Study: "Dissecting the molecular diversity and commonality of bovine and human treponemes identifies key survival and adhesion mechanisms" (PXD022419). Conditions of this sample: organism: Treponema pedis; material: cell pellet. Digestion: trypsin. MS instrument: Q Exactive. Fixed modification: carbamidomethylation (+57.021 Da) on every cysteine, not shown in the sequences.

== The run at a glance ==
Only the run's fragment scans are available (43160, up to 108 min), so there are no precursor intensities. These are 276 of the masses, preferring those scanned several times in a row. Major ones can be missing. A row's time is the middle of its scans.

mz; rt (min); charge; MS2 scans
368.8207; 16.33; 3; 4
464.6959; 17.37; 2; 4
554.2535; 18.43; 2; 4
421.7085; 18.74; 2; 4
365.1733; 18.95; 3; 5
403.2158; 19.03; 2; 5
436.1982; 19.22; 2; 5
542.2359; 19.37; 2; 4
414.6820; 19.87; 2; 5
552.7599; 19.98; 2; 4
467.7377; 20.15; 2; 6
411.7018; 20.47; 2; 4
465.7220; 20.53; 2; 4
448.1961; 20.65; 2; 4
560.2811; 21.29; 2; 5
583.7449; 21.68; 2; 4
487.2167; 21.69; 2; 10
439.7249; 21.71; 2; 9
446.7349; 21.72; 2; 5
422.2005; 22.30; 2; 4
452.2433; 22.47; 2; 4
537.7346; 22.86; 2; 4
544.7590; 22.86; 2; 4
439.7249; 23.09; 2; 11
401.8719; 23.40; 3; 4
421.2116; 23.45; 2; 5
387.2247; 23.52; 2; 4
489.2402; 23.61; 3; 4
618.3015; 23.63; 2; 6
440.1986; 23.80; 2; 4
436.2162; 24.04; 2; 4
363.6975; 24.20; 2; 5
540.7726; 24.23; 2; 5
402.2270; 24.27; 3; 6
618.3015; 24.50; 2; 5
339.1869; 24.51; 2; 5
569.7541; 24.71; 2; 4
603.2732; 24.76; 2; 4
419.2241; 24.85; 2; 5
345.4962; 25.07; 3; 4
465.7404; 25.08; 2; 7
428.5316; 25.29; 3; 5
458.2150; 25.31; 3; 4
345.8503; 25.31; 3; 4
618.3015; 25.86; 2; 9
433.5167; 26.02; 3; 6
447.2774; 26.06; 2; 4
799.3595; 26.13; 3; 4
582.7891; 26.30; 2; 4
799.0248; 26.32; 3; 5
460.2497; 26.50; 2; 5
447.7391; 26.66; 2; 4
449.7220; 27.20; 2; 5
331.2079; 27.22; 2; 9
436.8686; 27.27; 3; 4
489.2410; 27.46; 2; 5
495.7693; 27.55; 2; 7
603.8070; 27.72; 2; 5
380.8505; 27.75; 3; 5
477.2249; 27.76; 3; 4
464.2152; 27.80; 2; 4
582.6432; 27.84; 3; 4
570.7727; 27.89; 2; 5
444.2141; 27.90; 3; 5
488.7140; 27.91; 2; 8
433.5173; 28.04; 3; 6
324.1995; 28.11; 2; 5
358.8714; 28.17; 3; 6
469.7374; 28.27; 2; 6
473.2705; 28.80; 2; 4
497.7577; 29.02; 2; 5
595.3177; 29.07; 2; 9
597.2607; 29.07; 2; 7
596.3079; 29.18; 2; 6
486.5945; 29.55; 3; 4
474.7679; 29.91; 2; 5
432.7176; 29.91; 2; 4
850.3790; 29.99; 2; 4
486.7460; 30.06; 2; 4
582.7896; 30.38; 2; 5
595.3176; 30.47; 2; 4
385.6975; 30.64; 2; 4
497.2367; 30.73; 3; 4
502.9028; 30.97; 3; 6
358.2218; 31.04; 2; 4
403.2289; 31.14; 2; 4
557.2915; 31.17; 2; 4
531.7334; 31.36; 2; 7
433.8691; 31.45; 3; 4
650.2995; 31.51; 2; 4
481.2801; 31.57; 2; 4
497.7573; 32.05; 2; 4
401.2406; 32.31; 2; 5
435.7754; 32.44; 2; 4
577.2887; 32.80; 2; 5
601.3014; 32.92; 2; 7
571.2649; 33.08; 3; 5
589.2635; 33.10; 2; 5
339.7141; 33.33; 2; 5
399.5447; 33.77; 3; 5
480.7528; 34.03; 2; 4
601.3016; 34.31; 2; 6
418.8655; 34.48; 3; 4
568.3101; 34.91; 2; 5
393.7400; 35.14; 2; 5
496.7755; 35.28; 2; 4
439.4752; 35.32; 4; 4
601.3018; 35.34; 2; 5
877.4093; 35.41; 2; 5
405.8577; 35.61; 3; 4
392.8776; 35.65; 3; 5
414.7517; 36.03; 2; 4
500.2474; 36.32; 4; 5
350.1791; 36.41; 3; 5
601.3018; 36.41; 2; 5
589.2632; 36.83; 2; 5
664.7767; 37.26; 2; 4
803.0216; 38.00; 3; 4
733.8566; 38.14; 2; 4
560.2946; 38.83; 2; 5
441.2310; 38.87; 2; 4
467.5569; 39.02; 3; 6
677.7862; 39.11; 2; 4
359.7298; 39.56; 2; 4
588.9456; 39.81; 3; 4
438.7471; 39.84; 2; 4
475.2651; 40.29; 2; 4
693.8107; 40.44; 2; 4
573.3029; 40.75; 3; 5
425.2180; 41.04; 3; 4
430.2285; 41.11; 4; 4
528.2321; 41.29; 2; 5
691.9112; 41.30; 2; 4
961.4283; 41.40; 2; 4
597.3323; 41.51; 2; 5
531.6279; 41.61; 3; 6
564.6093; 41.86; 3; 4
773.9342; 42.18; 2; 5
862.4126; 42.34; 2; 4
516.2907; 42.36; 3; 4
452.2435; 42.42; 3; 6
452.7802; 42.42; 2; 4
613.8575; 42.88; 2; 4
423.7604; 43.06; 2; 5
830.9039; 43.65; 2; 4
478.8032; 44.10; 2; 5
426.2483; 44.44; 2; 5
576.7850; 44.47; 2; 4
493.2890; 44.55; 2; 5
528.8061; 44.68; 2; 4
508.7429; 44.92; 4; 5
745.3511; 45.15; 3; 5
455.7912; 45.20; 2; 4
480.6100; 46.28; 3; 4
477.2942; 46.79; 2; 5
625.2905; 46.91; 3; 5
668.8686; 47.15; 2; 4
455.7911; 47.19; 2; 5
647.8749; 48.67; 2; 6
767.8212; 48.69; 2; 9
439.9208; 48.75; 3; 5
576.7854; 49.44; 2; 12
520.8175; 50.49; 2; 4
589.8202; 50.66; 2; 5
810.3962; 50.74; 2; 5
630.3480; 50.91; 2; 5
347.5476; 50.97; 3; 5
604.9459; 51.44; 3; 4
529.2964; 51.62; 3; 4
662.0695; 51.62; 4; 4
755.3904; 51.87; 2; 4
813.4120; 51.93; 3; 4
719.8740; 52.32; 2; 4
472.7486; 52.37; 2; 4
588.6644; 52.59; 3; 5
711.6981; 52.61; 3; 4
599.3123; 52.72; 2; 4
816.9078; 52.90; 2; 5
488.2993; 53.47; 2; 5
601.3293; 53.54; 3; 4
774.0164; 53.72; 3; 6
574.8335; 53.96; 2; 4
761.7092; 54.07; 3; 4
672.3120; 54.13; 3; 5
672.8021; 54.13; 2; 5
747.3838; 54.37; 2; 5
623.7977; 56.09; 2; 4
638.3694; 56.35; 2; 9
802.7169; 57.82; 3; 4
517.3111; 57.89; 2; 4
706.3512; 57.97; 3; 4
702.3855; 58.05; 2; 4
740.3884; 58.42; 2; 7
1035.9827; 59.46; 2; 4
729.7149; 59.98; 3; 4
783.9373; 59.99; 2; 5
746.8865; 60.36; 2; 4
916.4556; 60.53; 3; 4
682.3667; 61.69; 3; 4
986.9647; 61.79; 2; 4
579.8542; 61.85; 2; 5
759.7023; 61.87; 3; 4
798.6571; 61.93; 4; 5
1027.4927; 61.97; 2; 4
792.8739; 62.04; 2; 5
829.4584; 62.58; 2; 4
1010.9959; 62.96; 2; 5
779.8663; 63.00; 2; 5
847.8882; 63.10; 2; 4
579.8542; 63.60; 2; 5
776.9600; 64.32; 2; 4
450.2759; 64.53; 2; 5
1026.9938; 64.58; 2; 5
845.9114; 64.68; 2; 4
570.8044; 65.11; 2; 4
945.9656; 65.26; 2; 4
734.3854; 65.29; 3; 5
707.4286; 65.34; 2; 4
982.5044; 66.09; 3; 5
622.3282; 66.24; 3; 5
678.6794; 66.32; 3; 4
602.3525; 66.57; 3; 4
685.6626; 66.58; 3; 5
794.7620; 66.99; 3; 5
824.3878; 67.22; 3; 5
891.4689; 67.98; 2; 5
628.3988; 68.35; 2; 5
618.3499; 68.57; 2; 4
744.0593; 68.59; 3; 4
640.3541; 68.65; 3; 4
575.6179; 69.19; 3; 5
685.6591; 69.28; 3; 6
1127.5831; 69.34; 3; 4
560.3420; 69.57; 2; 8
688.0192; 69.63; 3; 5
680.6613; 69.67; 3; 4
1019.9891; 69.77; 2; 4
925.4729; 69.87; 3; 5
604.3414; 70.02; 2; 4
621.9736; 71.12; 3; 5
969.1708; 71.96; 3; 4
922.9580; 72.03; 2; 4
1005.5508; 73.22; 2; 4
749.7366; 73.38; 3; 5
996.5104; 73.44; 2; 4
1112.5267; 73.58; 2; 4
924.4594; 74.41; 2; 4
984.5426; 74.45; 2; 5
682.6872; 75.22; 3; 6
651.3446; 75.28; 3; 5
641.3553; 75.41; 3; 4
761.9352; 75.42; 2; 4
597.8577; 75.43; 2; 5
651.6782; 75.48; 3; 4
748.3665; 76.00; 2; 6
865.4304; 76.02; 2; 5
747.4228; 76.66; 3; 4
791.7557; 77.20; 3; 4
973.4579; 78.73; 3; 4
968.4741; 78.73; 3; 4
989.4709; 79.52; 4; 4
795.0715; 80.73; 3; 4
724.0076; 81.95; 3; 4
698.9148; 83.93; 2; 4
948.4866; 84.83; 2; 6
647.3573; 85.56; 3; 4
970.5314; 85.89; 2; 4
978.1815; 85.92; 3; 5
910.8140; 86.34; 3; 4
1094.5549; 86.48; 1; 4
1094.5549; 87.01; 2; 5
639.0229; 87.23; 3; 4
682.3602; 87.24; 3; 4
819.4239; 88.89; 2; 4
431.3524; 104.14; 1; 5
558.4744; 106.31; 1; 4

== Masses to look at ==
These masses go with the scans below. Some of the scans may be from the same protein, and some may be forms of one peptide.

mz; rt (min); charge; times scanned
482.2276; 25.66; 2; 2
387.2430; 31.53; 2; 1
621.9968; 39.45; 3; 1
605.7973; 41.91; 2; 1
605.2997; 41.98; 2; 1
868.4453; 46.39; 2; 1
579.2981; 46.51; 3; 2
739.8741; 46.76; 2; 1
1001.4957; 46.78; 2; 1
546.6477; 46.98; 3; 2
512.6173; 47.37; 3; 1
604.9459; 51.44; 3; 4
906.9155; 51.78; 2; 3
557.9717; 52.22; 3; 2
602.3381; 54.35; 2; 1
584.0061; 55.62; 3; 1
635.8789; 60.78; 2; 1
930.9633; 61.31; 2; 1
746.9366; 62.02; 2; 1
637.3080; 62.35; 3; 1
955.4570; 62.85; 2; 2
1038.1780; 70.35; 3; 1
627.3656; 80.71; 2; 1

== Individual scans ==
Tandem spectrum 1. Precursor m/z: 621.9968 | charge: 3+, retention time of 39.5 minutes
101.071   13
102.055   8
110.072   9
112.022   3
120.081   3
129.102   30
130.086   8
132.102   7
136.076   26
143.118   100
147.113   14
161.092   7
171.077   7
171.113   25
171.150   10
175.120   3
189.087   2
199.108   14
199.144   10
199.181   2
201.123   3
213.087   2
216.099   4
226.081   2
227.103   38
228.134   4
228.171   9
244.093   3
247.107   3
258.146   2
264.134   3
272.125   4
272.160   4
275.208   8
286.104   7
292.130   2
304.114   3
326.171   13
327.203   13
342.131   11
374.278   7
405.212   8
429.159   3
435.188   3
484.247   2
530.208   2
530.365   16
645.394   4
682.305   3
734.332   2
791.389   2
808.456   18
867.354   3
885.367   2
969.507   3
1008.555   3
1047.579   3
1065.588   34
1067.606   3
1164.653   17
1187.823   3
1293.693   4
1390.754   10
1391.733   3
Match: GITSDPEVGTVYDGVVKK (almost certain)
From: Polyribonucleotide nucleotidyltransferase (pnp, S6A3D1, Treponema pedis)
Marked peaks: 102.055 -> immonium E, 129.102 -> y1-18, 130.086 -> y1-17, 136.076 -> immonium Y, 143.118 -> a2, 147.113 -> y1, 161.092 -> int. TS-28, 171.077 -> int. TS-18, 171.113 -> b2, 171.150 -> int. VV-28, 189.087 -> int. TS, 199.108 -> int. PE-28, 199.144 -> int. VV, 201.123 -> int. TV, 213.087 -> int. DP, 227.103 -> int. PE, 228.171 -> int. VK, 258.146 -> int. VGT, 272.125 -> int. DGV, 272.160 -> b3, 275.208 -> y2, 286.104 -> int. TSD-18, 304.114 -> int. TSD, 326.171 -> int. PEV, 342.131 -> int. DPE, 374.278 -> y3, 429.159 -> int. SDPE, 435.188 -> int. VYDG, 530.365 -> y5, 645.394 -> y6, 682.305 -> b7-18, 808.456 -> y7, 1008.555 -> y9, 1047.579 -> y10-18, 1065.588 -> y10, 1164.653 -> y11, 1293.693 -> y12, 1390.754 -> y13

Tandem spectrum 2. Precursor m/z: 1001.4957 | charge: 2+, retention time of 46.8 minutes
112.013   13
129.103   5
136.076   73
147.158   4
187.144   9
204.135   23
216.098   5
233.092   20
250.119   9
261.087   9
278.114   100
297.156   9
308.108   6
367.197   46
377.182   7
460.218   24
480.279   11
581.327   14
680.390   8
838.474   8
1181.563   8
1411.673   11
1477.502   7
Match: YNVTINTENDGTVTIYGK (almost certain)
From: Polyribonucleotide nucleotidyltransferase (pnp, S6A3D1, Treponema pedis)
Marked peaks: 129.103 -> y1-18, 136.076 -> immonium Y, 204.135 -> y2, 216.098 -> int. NT, 250.119 -> a2, 261.087 -> b2-17, 278.114 -> b2, 367.197 -> y3, 377.182 -> b3, 460.218 -> b4-18, 480.279 -> y4, 581.327 -> y5, 680.390 -> y6, 838.474 -> y8, 1411.673 -> y13

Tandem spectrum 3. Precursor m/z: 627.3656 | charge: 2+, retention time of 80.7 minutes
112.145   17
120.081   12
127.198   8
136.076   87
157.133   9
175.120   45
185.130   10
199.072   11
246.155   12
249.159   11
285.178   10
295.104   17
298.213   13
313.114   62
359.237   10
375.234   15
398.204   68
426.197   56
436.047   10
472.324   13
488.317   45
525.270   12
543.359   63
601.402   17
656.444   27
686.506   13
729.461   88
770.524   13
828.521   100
Match: [Gln->pyro-Glu]-QSNIVQLILSR (about even) / [Gln->pyro-Glu]-QSNLVQLILSR (about even)
These differ only by I and L, which have the same mass.
From: Transcription termination/antitermination protein NusA (nusA, A0A0B7GWF1, Treponema phagedenis)
Marked peaks, assuming the first: 175.120 -> y1, 199.072 -> b2, 295.104 -> b3-18, 313.114 -> b3, 375.234 -> y3, 398.204 -> a4, 426.197 -> b4, 488.317 -> y4, 525.270 -> b5, 601.402 -> y5, 729.461 -> y6, 828.521 -> y7

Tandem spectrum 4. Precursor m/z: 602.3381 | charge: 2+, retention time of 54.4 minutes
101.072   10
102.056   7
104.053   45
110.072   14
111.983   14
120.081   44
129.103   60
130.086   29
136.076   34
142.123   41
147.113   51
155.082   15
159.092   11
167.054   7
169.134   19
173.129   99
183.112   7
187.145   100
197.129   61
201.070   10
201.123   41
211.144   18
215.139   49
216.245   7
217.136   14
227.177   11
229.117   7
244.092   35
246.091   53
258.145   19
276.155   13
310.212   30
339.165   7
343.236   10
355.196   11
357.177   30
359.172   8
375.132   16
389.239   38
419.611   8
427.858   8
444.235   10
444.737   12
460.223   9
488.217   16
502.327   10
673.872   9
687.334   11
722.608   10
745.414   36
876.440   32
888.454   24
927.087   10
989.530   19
Match: ITLMNELLEK (almost certain)
From: Segregation and condensation protein A (scpA, S6A2C7, Treponema pedis)
Marked peaks: 102.056 -> immonium E, 104.053 -> immonium M, 129.103 -> y1-18, 130.086 -> y1-17, 147.113 -> y1, 187.145 -> a2, 197.129 -> b2-18, 215.139 -> b2, 227.177 -> int. LL, 244.092 -> int. NE, 246.091 -> int. MN, 258.145 -> y2-18, 276.155 -> y2, 310.212 -> b3-18, 339.165 -> int. NEL-18, 357.177 -> int. NEL, 359.172 -> int. LMN, 375.132 -> int. MNE, 389.239 -> y3, 460.223 -> int. TLMN, 488.217 -> int. LMNE, 502.327 -> y4, 745.414 -> y6, 876.440 -> y7, 989.530 -> y8

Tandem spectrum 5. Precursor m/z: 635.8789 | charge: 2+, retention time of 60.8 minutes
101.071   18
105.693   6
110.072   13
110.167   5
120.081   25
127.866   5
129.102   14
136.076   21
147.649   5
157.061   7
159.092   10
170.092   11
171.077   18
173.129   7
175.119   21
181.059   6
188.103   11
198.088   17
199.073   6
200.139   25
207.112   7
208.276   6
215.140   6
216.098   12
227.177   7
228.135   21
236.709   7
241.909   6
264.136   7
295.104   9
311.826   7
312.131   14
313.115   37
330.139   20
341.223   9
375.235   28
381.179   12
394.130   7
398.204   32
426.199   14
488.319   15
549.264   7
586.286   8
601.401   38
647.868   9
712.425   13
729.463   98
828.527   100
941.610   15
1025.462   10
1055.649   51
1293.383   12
Match: QSNIVQLILSR (about even) / QSNLVQLILSR (about even)
These differ only by I and L, which have the same mass.
From: Transcription termination/antitermination protein NusA (nusA, A0A0B7GWF1, Treponema phagedenis)
Marked peaks, assuming the first: 101.071 -> a1, 175.119 -> y1, 188.103 -> a2, 198.088 -> b2-18, 199.073 -> b2-17, 200.139 -> int. NI-28, 216.098 -> b2, 228.135 -> int. NI, 312.131 -> b3-18, 313.115 -> b3-17, 330.139 -> b3, 375.235 -> y3, 426.199 -> b4-17, 488.319 -> y4, 601.401 -> y5, 712.425 -> y6-17, 729.463 -> y6, 828.527 -> y7, 941.610 -> y8, 1055.649 -> y9

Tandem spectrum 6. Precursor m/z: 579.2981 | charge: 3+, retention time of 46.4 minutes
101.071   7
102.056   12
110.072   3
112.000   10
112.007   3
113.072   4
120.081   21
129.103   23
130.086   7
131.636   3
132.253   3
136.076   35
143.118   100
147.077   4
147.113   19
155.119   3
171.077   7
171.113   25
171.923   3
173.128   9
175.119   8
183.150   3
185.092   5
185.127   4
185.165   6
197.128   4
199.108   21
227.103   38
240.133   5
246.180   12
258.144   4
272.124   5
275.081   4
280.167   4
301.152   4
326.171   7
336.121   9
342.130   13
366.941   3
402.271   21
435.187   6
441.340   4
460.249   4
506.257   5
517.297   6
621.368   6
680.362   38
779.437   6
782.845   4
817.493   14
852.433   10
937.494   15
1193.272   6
Against scan 1, this peptide measures about 128.10 Da lighter. Recurring here: that scan's b2 and y1. Moved by the same mass: that scan's y3 to 246.180 (y2 here), y5 to 402.271 (y4 here), y6 to 517.297 (y5 here), y7 to 680.362 (y6 here), y10 to 937.494 (y9 here).
Match: GITSDPEVGTVYDGVVK (almost certain)
From: Polyribonucleotide nucleotidyltransferase (pnp, S6A3D1, Treponema pedis)
Marked peaks: 102.056 -> immonium E, 129.103 -> y1-18, 130.086 -> y1-17, 136.076 -> immonium Y, 143.118 -> a2, 147.113 -> y1, 171.113 -> b2, 173.128 -> y3^2, 199.108 -> int. PE-28, 227.103 -> int. PE, 240.133 -> int. VGT-18, 246.180 -> y2, 258.144 -> int. VGT, 272.124 -> int. DGV, 326.171 -> int. PEV, 336.121 -> int. YDG, 342.130 -> int. DPE, 402.271 -> y4, 435.187 -> int. VYDG, 460.249 -> y9-18^2, 517.297 -> y5, 680.362 -> y6, 779.437 -> y7, 937.494 -> y9

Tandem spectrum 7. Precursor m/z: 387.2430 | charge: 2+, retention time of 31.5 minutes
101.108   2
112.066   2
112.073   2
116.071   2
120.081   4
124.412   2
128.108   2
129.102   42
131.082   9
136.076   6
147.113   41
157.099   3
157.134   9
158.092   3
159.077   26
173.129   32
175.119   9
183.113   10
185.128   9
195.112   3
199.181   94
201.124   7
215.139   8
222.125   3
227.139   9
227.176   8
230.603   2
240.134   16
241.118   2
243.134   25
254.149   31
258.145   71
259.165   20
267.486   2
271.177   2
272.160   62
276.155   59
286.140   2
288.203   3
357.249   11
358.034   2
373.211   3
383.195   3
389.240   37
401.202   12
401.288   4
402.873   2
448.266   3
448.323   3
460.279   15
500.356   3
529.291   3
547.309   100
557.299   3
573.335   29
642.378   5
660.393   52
Match: ILSALEK (more likely than not) / LLSALEK (less likely)
These differ only by I and L, which have the same mass.
From: Glycine dehydrogenase subunit 1 (gcvP1, S5ZVJ8, Treponema pedis)
Marked peaks, assuming the first: 101.108 -> immonium K, 129.102 -> y1-18, 131.082 -> int. SA-28, 147.113 -> y1, 157.134 -> int. AL-28, 159.077 -> int. SA, 173.129 -> int. LS-28, 183.113 -> int. LS-18, 185.128 -> int. AL, 199.181 -> a2, 201.124 -> int. LS, 215.139 -> int. LE-28, 227.176 -> b2, 243.134 -> int. LE, 254.149 -> int. LSA-18, 258.145 -> y2-18, 272.160 -> int. LSA, 276.155 -> y2, 389.240 -> y3, 401.202 -> int. SALE, 460.279 -> y4, 547.309 -> y5, 642.378 -> y6-18, 660.393 -> y6

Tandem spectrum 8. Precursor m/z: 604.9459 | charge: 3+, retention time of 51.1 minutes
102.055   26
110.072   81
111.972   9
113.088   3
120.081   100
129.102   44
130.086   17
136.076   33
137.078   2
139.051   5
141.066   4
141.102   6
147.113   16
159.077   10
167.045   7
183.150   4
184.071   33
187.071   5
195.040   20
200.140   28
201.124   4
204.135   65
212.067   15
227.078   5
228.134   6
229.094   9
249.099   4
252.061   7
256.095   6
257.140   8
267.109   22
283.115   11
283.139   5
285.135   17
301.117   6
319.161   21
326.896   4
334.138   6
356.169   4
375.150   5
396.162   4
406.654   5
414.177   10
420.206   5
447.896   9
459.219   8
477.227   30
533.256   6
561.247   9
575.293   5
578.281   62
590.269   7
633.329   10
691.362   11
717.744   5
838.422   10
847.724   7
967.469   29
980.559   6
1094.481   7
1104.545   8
Match: NNGEFFHEFITGTN[Deamidated]GK (almost certain)
From: Glycine dehydrogenase subunit 1 (gcvP1, S5ZVJ8, Treponema pedis)
Marked peaks: 102.055 -> immonium E, 110.072 -> immonium H, 120.081 -> immonium F, 129.102 -> y1-18, 130.086 -> y1-17, 141.066 -> int. TG-18, 147.113 -> y1, 159.077 -> int. TG, 187.071 -> int. GE, 204.135 -> y2, 212.067 -> b2-17, 229.094 -> b2, 249.099 -> int. HE-18, 257.140 -> int. FH-28, 267.109 -> int. HE, 285.135 -> int. FH, 301.117 -> int. NGE, 319.161 -> y3, 334.138 -> int. GEF, 375.150 -> int. TGTN[Deamidated], 414.177 -> int. FHE, 420.206 -> y4, 459.219 -> y5-18, 477.227 -> y5, 561.247 -> y6-17, 578.281 -> y6, 691.362 -> y7, 838.422 -> y8, 967.469 -> y9, 1104.545 -> y10

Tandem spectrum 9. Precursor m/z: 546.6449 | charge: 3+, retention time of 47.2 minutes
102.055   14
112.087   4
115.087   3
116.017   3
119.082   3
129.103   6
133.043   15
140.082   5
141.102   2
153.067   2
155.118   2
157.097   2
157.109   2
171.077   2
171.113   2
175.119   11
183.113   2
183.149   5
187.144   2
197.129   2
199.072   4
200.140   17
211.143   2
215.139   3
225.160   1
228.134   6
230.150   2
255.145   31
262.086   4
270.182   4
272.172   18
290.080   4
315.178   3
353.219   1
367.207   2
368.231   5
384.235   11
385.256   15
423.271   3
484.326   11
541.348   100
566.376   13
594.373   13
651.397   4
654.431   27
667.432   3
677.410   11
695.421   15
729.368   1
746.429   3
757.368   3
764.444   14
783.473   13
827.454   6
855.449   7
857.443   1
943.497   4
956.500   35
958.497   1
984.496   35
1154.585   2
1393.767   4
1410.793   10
Match: NIRPITCEIGVLPR (almost certain)
From: Polyribonucleotide nucleotidyltransferase (pnp, S6A3D1, Treponema pedis)
Marked peaks: 102.055 -> immonium E, 112.087 -> immonium R-17, 129.103 -> int. GV-28, 133.043 -> immonium C(cam), 157.097 -> int. GV, 157.109 -> y1-18, 171.113 -> int. IG, 175.119 -> y1, 183.149 -> int. PI-28, 187.144 -> int. IT-28, 197.129 -> int. IT-18, 200.140 -> a2, 211.143 -> int. PI, 215.139 -> int. IT, 228.134 -> b2, 255.145 -> y2-17, 262.086 -> int. TC, 270.182 -> int. IGV, 272.172 -> y2, 290.080 -> int. CE, 367.207 -> b3-17, 368.231 -> y3-17, 384.235 -> b3, 385.256 -> y3, 484.326 -> y4, 541.348 -> y5, 566.376 -> a5, 594.373 -> b5, 654.431 -> y6, 677.410 -> b6-18, 695.421 -> b6, 783.473 -> y7, 827.454 -> a7, 855.449 -> b7, 943.497 -> y8, 956.500 -> a8, 984.496 -> b8, 1393.767 -> y12-17, 1410.793 -> y12

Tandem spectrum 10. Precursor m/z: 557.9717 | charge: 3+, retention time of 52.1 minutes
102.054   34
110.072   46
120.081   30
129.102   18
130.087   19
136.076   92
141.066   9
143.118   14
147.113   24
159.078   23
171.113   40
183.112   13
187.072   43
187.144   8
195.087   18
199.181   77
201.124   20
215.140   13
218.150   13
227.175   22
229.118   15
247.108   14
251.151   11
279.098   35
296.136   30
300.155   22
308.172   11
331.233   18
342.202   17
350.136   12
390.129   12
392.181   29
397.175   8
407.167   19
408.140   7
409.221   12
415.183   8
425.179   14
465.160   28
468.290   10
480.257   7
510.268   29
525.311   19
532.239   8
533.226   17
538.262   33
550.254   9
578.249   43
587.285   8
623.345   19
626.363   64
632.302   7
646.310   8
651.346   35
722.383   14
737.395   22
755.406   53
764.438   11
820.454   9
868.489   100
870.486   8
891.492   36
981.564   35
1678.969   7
Match: IGEYDLILETGHLAK (almost certain)
From: Polyribonucleotide nucleotidyltransferase (pnp, S6A3D1, Treponema pedis)
Marked peaks: 102.054 -> immonium E, 110.072 -> immonium H, 129.102 -> y1-18, 130.087 -> y1-17, 136.076 -> immonium Y, 141.066 -> int. TG-18, 143.118 -> a2, 147.113 -> y1, 159.078 -> int. TG, 171.113 -> b2, 187.072 -> int. GE, 195.087 -> int. GH, 199.181 -> int. LI-28, 201.124 -> y2-17, 218.150 -> y2, 227.175 -> int. LI, 229.118 -> int. DL, 251.151 -> int. HL, 279.098 -> int. YD, 296.136 -> int. TGH, 300.155 -> b3, 308.172 -> int. GHL, 331.233 -> y3, 342.202 -> int. DLI, 350.136 -> int. GEY, 390.129 -> int. EYD-18, 392.181 -> int. YDL, 408.140 -> int. EYD, 409.221 -> int. TGHL, 425.179 -> int. ETGH, 465.160 -> int. GEYD, 468.290 -> y4, 525.311 -> y5, 550.254 -> a5, 578.249 -> b5, 626.363 -> y6, 737.395 -> y7-18, 755.406 -> y7, 868.489 -> y8, 981.564 -> y9

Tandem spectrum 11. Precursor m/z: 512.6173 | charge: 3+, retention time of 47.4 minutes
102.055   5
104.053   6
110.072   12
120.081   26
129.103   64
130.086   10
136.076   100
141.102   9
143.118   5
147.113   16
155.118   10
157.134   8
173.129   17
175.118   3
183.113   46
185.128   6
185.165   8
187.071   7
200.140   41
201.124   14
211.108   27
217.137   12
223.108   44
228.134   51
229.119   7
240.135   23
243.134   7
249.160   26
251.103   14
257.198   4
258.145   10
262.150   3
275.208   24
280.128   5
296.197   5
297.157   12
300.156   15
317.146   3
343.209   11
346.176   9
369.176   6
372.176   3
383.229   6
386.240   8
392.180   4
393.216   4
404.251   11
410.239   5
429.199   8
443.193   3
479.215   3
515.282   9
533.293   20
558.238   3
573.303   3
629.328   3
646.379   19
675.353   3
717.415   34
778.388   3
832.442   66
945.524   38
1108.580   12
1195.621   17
Match: LNLSYIDALEEKK (almost certain)
From: Polyribonucleotide nucleotidyltransferase (pnp, S6A3D1, Treponema pedis)
Marked peaks: 102.055 -> immonium E, 129.103 -> y1-18, 130.086 -> y1-17, 136.076 -> immonium Y, 147.113 -> y1, 157.134 -> int. AL-28, 173.129 -> int. LS-28, 183.113 -> int. LS-18, 185.128 -> int. AL, 187.071 -> int. DA, 200.140 -> a2, 201.124 -> int. LS, 211.108 -> b2-17, 223.108 -> int. SY-28, 228.134 -> b2, 229.119 -> int. ID, 243.134 -> int. LE, 251.103 -> int. SY, 257.198 -> y2-18, 258.145 -> y4-18^2, 275.208 -> y2, 300.156 -> int. IDA, 372.176 -> int. LEE, 386.240 -> y3-18, 392.180 -> int. YID, 404.251 -> y3, 410.239 -> b4-18, 429.199 -> int. DALE, 479.215 -> int. SYID, 515.282 -> y4-18, 533.293 -> y4, 573.303 -> b5-18, 646.379 -> y5, 717.415 -> y6, 832.442 -> y7, 945.524 -> y8, 1108.580 -> y9, 1195.621 -> y10

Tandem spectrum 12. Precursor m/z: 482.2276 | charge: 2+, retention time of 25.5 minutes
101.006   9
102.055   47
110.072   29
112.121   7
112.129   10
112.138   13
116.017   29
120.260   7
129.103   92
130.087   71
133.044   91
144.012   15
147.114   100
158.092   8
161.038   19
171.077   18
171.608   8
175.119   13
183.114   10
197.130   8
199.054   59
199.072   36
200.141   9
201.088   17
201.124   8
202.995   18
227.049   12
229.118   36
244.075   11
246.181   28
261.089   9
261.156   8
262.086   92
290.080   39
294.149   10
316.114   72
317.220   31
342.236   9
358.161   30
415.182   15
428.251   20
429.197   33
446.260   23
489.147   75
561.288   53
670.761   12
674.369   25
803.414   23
Match: CELDEAVK (almost certain)
From: Glycine dehydrogenase subunit 1 (gcvP1, S5ZVJ8, Treponema pedis)
Marked peaks: 102.055 -> immonium E, 129.103 -> y1-18, 130.087 -> y1-17, 133.044 -> a1, 147.114 -> y1, 201.088 -> int. EA, 201.124 -> int. LD-28, 229.118 -> int. LD, 246.181 -> y2, 262.086 -> a2, 290.080 -> b2, 316.114 -> int. DEA, 317.220 -> y3, 358.161 -> int. ELD, 415.182 -> int. DEAV, 428.251 -> y4-18, 429.197 -> int. LDEA, 446.260 -> y4, 561.288 -> y5, 674.369 -> y6, 803.414 -> y7

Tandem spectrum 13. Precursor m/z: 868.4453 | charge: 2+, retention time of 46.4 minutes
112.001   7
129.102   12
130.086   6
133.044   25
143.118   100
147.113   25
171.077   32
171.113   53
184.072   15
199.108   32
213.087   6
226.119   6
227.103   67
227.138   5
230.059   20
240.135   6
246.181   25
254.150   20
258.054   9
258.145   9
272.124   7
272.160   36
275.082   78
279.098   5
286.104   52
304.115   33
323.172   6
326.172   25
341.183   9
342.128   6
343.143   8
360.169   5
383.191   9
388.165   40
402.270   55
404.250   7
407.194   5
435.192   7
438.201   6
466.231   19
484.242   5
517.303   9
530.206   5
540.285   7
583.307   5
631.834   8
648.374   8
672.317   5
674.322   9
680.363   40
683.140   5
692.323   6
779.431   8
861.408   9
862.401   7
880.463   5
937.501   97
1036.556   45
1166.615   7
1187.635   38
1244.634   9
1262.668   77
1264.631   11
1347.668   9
The same neutral mass as scan 6, in a different charge state and at about the same time. The peaks in common include that scan's b2, y1, y2, y4, y5, y6, y7 and y9.
Match: GITSDPEVGTVYDGVVK (almost certain)
From: Polyribonucleotide nucleotidyltransferase (pnp, S6A3D1, Treponema pedis)
Marked peaks: 129.102 -> y1-18, 130.086 -> y1-17, 143.118 -> a2, 147.113 -> y1, 171.113 -> b2, 199.108 -> int. PE-28, 213.087 -> int. DP, 227.103 -> int. PE, 240.135 -> int. VGT-18, 246.181 -> y2, 254.150 -> b3-18, 258.145 -> int. VGT, 272.124 -> int. DGV, 272.160 -> b3, 279.098 -> int. YD, 286.104 -> int. TSD-18, 304.115 -> int. TSD, 326.172 -> int. PEV, 341.183 -> b4-18, 342.128 -> int. DPE, 383.191 -> int. PEVG, 402.270 -> y4, 484.242 -> int. PEVGT, 517.303 -> y5, 583.307 -> y11^2, 631.834 -> y12^2, 680.363 -> y6, 779.431 -> y7, 880.463 -> y8, 937.501 -> y9, 1036.556 -> y10, 1244.634 -> y12-18, 1262.668 -> y12

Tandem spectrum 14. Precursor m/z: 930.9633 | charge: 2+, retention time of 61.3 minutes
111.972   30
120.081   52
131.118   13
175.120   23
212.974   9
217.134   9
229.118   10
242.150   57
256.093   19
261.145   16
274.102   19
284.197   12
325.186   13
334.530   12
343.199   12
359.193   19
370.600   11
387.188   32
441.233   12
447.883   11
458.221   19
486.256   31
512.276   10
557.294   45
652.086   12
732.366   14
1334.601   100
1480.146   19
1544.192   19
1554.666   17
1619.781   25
Match: IQTALPFNEDELWER (highly likely)
From: Segregation and condensation protein A (scpA, S6A2C7, Treponema pedis)
Marked peaks: 120.081 -> immonium F, 175.120 -> y1, 242.150 -> b2, 325.186 -> b3-18, 343.199 -> b3, 732.366 -> y5, 1334.601 -> y10, 1619.781 -> y13

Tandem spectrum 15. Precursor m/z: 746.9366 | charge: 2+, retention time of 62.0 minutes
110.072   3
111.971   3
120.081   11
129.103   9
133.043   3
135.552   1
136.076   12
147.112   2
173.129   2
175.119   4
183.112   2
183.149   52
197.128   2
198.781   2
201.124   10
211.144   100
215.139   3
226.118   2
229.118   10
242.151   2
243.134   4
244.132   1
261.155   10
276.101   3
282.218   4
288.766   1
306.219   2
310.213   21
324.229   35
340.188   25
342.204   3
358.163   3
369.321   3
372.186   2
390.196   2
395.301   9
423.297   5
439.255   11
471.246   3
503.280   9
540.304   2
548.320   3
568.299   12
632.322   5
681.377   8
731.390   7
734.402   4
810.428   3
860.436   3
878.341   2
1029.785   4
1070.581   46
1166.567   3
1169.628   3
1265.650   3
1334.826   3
Match: LPLVPLEVELENK (almost certain)
From: Polyribonucleotide nucleotidyltransferase (pnp, S6A3D1, Treponema pedis)
Marked peaks: 129.103 -> y1-18, 147.112 -> y1, 183.149 -> a2, 197.128 -> int. VP, 201.124 -> int. EV-28, 211.144 -> b2, 215.139 -> int. LE-28, 229.118 -> int. EV, 243.134 -> int. LE, 244.132 -> y2-17, 261.155 -> y2, 306.219 -> b3-18, 310.213 -> int. PLV, 324.229 -> b3, 340.188 -> int. PLE, 342.204 -> int. LEV, 372.186 -> y3-18, 390.196 -> y3, 395.301 -> a4, 423.297 -> b4, 439.255 -> int. VPLE, 471.246 -> int. LEVE, 503.280 -> y4, 568.299 -> int. PLEVE, 632.322 -> y5, 681.377 -> y12-18^2, 731.390 -> y6, 860.436 -> y7, 1070.581 -> y9, 1169.628 -> y10

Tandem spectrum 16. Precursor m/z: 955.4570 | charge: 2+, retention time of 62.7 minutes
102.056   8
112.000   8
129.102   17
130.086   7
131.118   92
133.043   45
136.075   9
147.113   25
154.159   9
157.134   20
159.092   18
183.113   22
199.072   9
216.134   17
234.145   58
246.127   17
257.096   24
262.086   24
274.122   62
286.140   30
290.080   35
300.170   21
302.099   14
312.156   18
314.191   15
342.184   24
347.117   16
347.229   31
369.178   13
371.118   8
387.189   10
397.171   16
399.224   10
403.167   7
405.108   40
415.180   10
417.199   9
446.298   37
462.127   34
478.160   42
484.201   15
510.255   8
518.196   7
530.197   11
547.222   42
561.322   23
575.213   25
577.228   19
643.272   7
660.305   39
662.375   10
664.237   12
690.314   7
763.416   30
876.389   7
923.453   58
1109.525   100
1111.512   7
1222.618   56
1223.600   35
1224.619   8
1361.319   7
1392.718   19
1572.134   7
Match: LCEDGILWCTTDVLSK (almost certain)
From: Glycine dehydrogenase subunit 1 (gcvP1, S5ZVJ8, Treponema pedis)
Marked peaks: 102.056 -> immonium E, 129.102 -> y1-18, 130.086 -> y1-17, 133.043 -> immonium C(cam), 147.113 -> y1, 159.092 -> immonium W, 216.134 -> y2-18, 234.145 -> y2, 246.127 -> a2, 262.086 -> int. CT, 274.122 -> b2, 286.140 -> int. DGI, 290.080 -> int. CE, 300.170 -> int. LW, 302.099 -> int. EDG, 347.117 -> int. WC, 347.229 -> y3, 399.224 -> int. DGIL, 403.167 -> b3, 405.108 -> int. CED, 415.180 -> int. EDGI, 417.199 -> int. TTDV, 446.298 -> y4, 462.127 -> int. CEDG, 478.160 -> int. CTTD, 518.196 -> b4, 547.222 -> a5, 561.322 -> y5, 575.213 -> b5, 662.375 -> y6, 763.416 -> y7, 923.453 -> y8, 1109.525 -> y9, 1222.618 -> y10, 1392.718 -> y12

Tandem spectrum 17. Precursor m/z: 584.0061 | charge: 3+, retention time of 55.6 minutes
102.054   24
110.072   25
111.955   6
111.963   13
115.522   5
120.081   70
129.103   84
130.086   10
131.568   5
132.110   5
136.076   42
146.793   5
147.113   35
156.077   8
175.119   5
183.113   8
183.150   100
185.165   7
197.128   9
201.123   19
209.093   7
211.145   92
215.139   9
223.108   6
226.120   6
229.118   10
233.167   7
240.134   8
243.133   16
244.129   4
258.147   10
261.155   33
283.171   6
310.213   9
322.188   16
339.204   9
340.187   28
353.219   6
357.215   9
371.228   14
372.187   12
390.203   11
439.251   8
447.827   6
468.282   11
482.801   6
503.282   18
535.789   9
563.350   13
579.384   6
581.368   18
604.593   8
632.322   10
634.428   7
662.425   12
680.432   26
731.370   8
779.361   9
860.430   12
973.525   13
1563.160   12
Compared with scan 15, this peptide measures about 257.14 Da heavier. The peaks in common include scan 15's y1, y2, y3, y4, y5 and y7. Shifted by that mass: scan 15's b2 to 468.282 (b4 here), b3 to 581.368 (b5 here), b4 to 680.432 (b6 here).
Match: EKLPLVPLEVELENK (almost certain)
From: Polyribonucleotide nucleotidyltransferase (pnp, S6A3D1, Treponema pedis)
Marked peaks: 102.054 -> a1, 129.103 -> y1-18, 130.086 -> y1-17, 147.113 -> y1, 240.134 -> b2-18, 244.129 -> y2-17, 258.147 -> b2, 261.155 -> y2, 310.213 -> int. PLV, 340.187 -> int. PLE, 353.219 -> b3-18, 371.228 -> b3, 372.187 -> y3-18, 390.203 -> y3, 468.282 -> b4, 503.282 -> y4, 535.789 -> y9^2, 563.350 -> b5-18, 581.368 -> b5, 632.322 -> y5, 662.425 -> b6-18, 680.432 -> b6, 860.430 -> y7, 973.525 -> y8

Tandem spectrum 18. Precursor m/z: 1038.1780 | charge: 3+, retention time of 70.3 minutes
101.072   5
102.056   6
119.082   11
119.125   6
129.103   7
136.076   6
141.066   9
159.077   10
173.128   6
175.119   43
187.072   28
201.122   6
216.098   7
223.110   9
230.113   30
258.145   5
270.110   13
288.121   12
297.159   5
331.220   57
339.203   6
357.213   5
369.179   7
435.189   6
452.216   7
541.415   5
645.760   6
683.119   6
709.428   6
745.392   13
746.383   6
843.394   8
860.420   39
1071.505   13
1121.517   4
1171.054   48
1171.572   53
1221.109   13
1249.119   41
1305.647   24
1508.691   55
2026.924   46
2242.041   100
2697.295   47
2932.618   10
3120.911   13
Match: GETQSLGVVTIGTVFDEQIYDDIEGDRR (highly likely)
From: Polyribonucleotide nucleotidyltransferase (pnp, S6A3D1, Treponema pedis)
Marked peaks: 101.072 -> immonium Q, 102.056 -> immonium E, 136.076 -> immonium Y, 159.077 -> a2, 173.128 -> int. SL-28, 175.119 -> y1, 187.072 -> b2, 201.122 -> int. SL, 216.098 -> int. QS, 230.113 -> int. TQ, 258.145 -> int. SLG, 270.110 -> b3-18, 288.121 -> b3, 331.220 -> y2, 357.213 -> int. SLGV, 745.392 -> y6, 843.394 -> y7-17, 860.420 -> y7, 1121.517 -> y19^2, 1171.054 -> y20^2, 1249.119 -> y22^2, 1305.647 -> y23^2, 1508.691 -> y12, 2242.041 -> y19, 2697.295 -> y24

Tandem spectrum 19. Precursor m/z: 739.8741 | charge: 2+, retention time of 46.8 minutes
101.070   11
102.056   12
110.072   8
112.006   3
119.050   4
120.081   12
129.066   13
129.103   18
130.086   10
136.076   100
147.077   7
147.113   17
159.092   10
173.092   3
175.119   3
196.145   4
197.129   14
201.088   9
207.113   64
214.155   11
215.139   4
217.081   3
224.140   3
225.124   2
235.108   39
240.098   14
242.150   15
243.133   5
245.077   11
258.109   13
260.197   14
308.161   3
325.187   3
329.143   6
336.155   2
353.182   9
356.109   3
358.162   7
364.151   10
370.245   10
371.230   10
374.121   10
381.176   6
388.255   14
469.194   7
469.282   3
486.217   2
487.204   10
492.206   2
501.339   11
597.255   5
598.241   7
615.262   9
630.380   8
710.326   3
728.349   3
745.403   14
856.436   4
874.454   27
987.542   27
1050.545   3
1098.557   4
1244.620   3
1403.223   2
Match: YAEQLEDEIQLK (almost certain)
From: Polyribonucleotide nucleotidyltransferase (pnp, S6A3D1, Treponema pedis)
Marked peaks: 101.070 -> immonium Q, 102.056 -> immonium E, 129.103 -> y1-18, 130.086 -> y1-17, 136.076 -> immonium Y, 147.113 -> y1, 173.092 -> int. AE-28, 201.088 -> int. AE, 207.113 -> a2, 214.155 -> int. QL-28, 215.139 -> int. LE-28, 217.081 -> int. ED-28, 225.124 -> int. LE-18, 235.108 -> b2, 240.098 -> int. EQ-18, 242.150 -> int. QL, 243.133 -> int. LE, 245.077 -> int. ED, 258.109 -> int. EQ, 260.197 -> y2, 329.143 -> int. AEQ, 336.155 -> a3, 356.109 -> int. EDE-18, 358.162 -> int. LED, 364.151 -> b3, 370.245 -> y3-18, 371.230 -> y3-17, 374.121 -> int. EDE, 388.255 -> y3, 486.217 -> int. QLED, 487.204 -> int. LEDE, 492.206 -> b4, 501.339 -> y4, 630.380 -> y5, 745.403 -> y6, 856.436 -> y7-18, 874.454 -> y7, 987.542 -> y8, 1098.557 -> y9-17, 1244.620 -> y10

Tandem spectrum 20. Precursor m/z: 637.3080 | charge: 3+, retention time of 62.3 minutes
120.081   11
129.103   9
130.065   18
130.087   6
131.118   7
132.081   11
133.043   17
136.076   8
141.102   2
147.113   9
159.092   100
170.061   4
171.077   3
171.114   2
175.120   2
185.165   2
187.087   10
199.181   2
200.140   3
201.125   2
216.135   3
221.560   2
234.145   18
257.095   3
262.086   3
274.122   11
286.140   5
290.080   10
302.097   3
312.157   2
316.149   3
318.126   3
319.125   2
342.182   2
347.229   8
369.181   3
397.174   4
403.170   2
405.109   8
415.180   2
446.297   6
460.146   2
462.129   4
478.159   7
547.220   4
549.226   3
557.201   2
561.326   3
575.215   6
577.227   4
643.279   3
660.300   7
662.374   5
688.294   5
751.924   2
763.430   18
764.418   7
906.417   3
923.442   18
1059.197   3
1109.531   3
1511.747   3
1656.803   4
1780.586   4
The same neutral mass as scan 16, in a different charge state and at about the same time. Shared peaks include that scan's y2, y3, y4, y5, y6, y7, y8 and y9.
Match: LCEDGILWCTTDVLSK (almost certain)
From: Glycine dehydrogenase subunit 1 (gcvP1, S5ZVJ8, Treponema pedis)
Marked peaks: 129.103 -> y1-18, 130.087 -> y1-17, 133.043 -> immonium C(cam), 147.113 -> y1, 159.092 -> immonium W, 171.114 -> int. GI, 201.125 -> int. LS, 216.135 -> y2-18, 234.145 -> y2, 262.086 -> int. CT, 274.122 -> b2, 286.140 -> int. DGI, 290.080 -> int. CE, 302.097 -> int. EDG, 316.149 -> int. TDV, 347.229 -> y3, 403.170 -> b3, 405.109 -> int. CED, 415.180 -> int. EDGI, 446.297 -> y4, 462.129 -> int. CEDG, 478.159 -> int. CTTD, 547.220 -> a5, 557.201 -> b5-18, 561.326 -> y5, 575.215 -> b5, 660.300 -> a6, 662.374 -> y6, 688.294 -> b6, 763.430 -> y7, 906.417 -> y8-17, 923.442 -> y8, 1109.531 -> y9

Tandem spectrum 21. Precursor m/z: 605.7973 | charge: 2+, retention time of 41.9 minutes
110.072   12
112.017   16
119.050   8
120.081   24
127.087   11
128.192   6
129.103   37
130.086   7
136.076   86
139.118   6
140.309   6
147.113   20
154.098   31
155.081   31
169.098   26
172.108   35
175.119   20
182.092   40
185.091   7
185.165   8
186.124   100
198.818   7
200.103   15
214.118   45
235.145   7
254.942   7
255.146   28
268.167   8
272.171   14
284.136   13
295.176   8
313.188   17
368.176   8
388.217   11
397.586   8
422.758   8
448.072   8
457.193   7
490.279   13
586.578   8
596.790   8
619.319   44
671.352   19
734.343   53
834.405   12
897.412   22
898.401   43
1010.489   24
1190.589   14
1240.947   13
Match: QAIYDEAFPR with an M+1 precursor (highly likely)
From: Polyribonucleotide nucleotidyltransferase (pnp, S6A3D1, Treponema pedis)
Marked peaks: 120.081 -> immonium F, 136.076 -> immonium Y, 172.108 -> a2, 175.119 -> y1, 182.092 -> b2-18, 200.103 -> b2, 255.146 -> y2-17, 272.171 -> y2, 295.176 -> b3-18, 313.188 -> b3, 490.279 -> y4, 596.790 -> parent-17^2, 619.319 -> y5, 734.343 -> y6, 897.412 -> y7, 1010.489 -> y8

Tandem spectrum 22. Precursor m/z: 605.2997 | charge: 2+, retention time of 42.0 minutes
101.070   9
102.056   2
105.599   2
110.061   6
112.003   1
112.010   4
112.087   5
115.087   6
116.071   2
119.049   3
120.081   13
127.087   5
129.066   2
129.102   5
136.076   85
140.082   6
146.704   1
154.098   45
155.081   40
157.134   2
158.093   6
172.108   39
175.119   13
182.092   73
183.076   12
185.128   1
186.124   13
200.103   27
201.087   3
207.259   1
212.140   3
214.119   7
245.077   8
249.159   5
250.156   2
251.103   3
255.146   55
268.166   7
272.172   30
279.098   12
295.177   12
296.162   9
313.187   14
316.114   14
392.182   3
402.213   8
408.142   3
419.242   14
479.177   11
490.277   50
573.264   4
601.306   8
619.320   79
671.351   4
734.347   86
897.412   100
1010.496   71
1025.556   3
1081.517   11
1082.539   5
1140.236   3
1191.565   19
Match: QAIYDEAFPR (almost certain)
From: Polyribonucleotide nucleotidyltransferase (pnp, S6A3D1, Treponema pedis)
Marked peaks: 101.070 -> a1, 102.056 -> immonium E, 112.087 -> immonium R-17, 120.081 -> immonium F, 136.076 -> immonium Y, 157.134 -> int. AI-28, 158.093 -> y1-17, 172.108 -> a2, 175.119 -> y1, 182.092 -> b2-18, 183.076 -> b2-17, 185.128 -> int. AI, 200.103 -> b2, 201.087 -> int. EA, 245.077 -> int. DE, 251.103 -> int. YD-28, 255.146 -> y2-17, 272.172 -> y2, 279.098 -> int. YD, 295.177 -> b3-18, 296.162 -> b3-17, 313.187 -> b3, 316.114 -> int. DEA, 392.182 -> int. IYD, 402.213 -> y3-17, 408.142 -> int. YDE, 419.242 -> y3, 479.177 -> int. YDEA, 490.277 -> y4, 573.264 -> b5-18, 601.306 -> y5-18, 619.320 -> y5, 734.347 -> y6, 897.412 -> y7, 1010.496 -> y8

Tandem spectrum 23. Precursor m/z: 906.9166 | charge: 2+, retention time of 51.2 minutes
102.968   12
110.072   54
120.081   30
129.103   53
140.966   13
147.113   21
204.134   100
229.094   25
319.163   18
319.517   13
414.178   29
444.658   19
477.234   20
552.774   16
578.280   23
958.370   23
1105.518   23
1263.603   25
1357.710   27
Same neutral mass as scan 8, in a different charge state and at about the same time. Recurring here: scan 8's b2, y1, y2, y3, y5 and y6.
Match: NNGEFFHEFITGTN[Deamidated]GK (highly likely)
From: Glycine dehydrogenase subunit 1 (gcvP1, S5ZVJ8, Treponema pedis)
Marked peaks: 110.072 -> immonium H, 120.081 -> immonium F, 129.103 -> y1-18, 147.113 -> y1, 204.134 -> y2, 229.094 -> b2, 319.163 -> y3, 414.178 -> int. FHE, 477.234 -> y5, 552.774 -> y10^2, 578.280 -> y6, 958.370 -> b8-17

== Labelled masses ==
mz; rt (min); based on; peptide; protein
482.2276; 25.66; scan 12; CELDEAVK; gcvP1
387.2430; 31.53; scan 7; ILSALEK (I or L uncertain); gcvP1
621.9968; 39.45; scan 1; GITSDPEVGTVYDGVVKK; pnp
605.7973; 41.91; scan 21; QAIYDEAFPR with an M+1 precursor; pnp
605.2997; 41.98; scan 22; QAIYDEAFPR; pnp
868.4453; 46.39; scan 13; GITSDPEVGTVYDGVVK; pnp
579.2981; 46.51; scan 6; GITSDPEVGTVYDGVVK; pnp
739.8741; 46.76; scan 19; YAEQLEDEIQLK; pnp
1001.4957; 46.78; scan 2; YNVTINTENDGTVTIYGK; pnp
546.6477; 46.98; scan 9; NIRPITCEIGVLPR; pnp
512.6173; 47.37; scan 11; LNLSYIDALEEKK; pnp
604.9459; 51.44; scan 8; NNGEFFHEFITGTN[Deamidated]GK; gcvP1
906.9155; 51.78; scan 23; NNGEFFHEFITGTN[Deamidated]GK; gcvP1
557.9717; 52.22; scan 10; IGEYDLILETGHLAK; pnp
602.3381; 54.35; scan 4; ITLMNELLEK; scpA
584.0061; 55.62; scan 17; EKLPLVPLEVELENK; pnp
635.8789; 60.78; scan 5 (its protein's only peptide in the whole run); QSNIVQLILSR (I or L uncertain); nusA (rests on one peptide)
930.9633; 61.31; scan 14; IQTALPFNEDELWER; scpA
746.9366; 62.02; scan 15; LPLVPLEVELENK; pnp
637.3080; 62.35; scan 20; LCEDGILWCTTDVLSK; gcvP1
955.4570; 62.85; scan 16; LCEDGILWCTTDVLSK; gcvP1
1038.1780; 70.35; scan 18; GETQSLGVVTIGTVFDEQIYDDIEGDRR; pnp
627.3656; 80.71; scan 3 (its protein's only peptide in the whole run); [Gln->pyro-Glu]-QSNIVQLILSR (I or L uncertain); nusA (rests on one peptide)

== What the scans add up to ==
- Scans 1, 2, 6, 9, 10, 11, 13, 15, 17, 18, 19, 21 and 22: 11 peptides of Polyribonucleotide nucleotidyltransferase (pnp, S6A3D1, Treponema pedis). These scans cover residues 9-23, 227-251, 279-290, 322-335, 345-372, 582-599, 614-631 and 685-697 of its 697 residues.
- Scans 4 and 14: 2 peptides of Segregation and condensation protein A (scpA, S6A2C7, Treponema pedis). These scans cover residues 135-149 and 184-193 of its 252 residues.
- Scans 7, 8, 12, 16, 20 and 23: 4 peptides of Glycine dehydrogenase subunit 1 (gcvP1, S5ZVJ8, Treponema pedis). These scans cover residues 368-383, 387-393 and 402-425 of its 431 residues.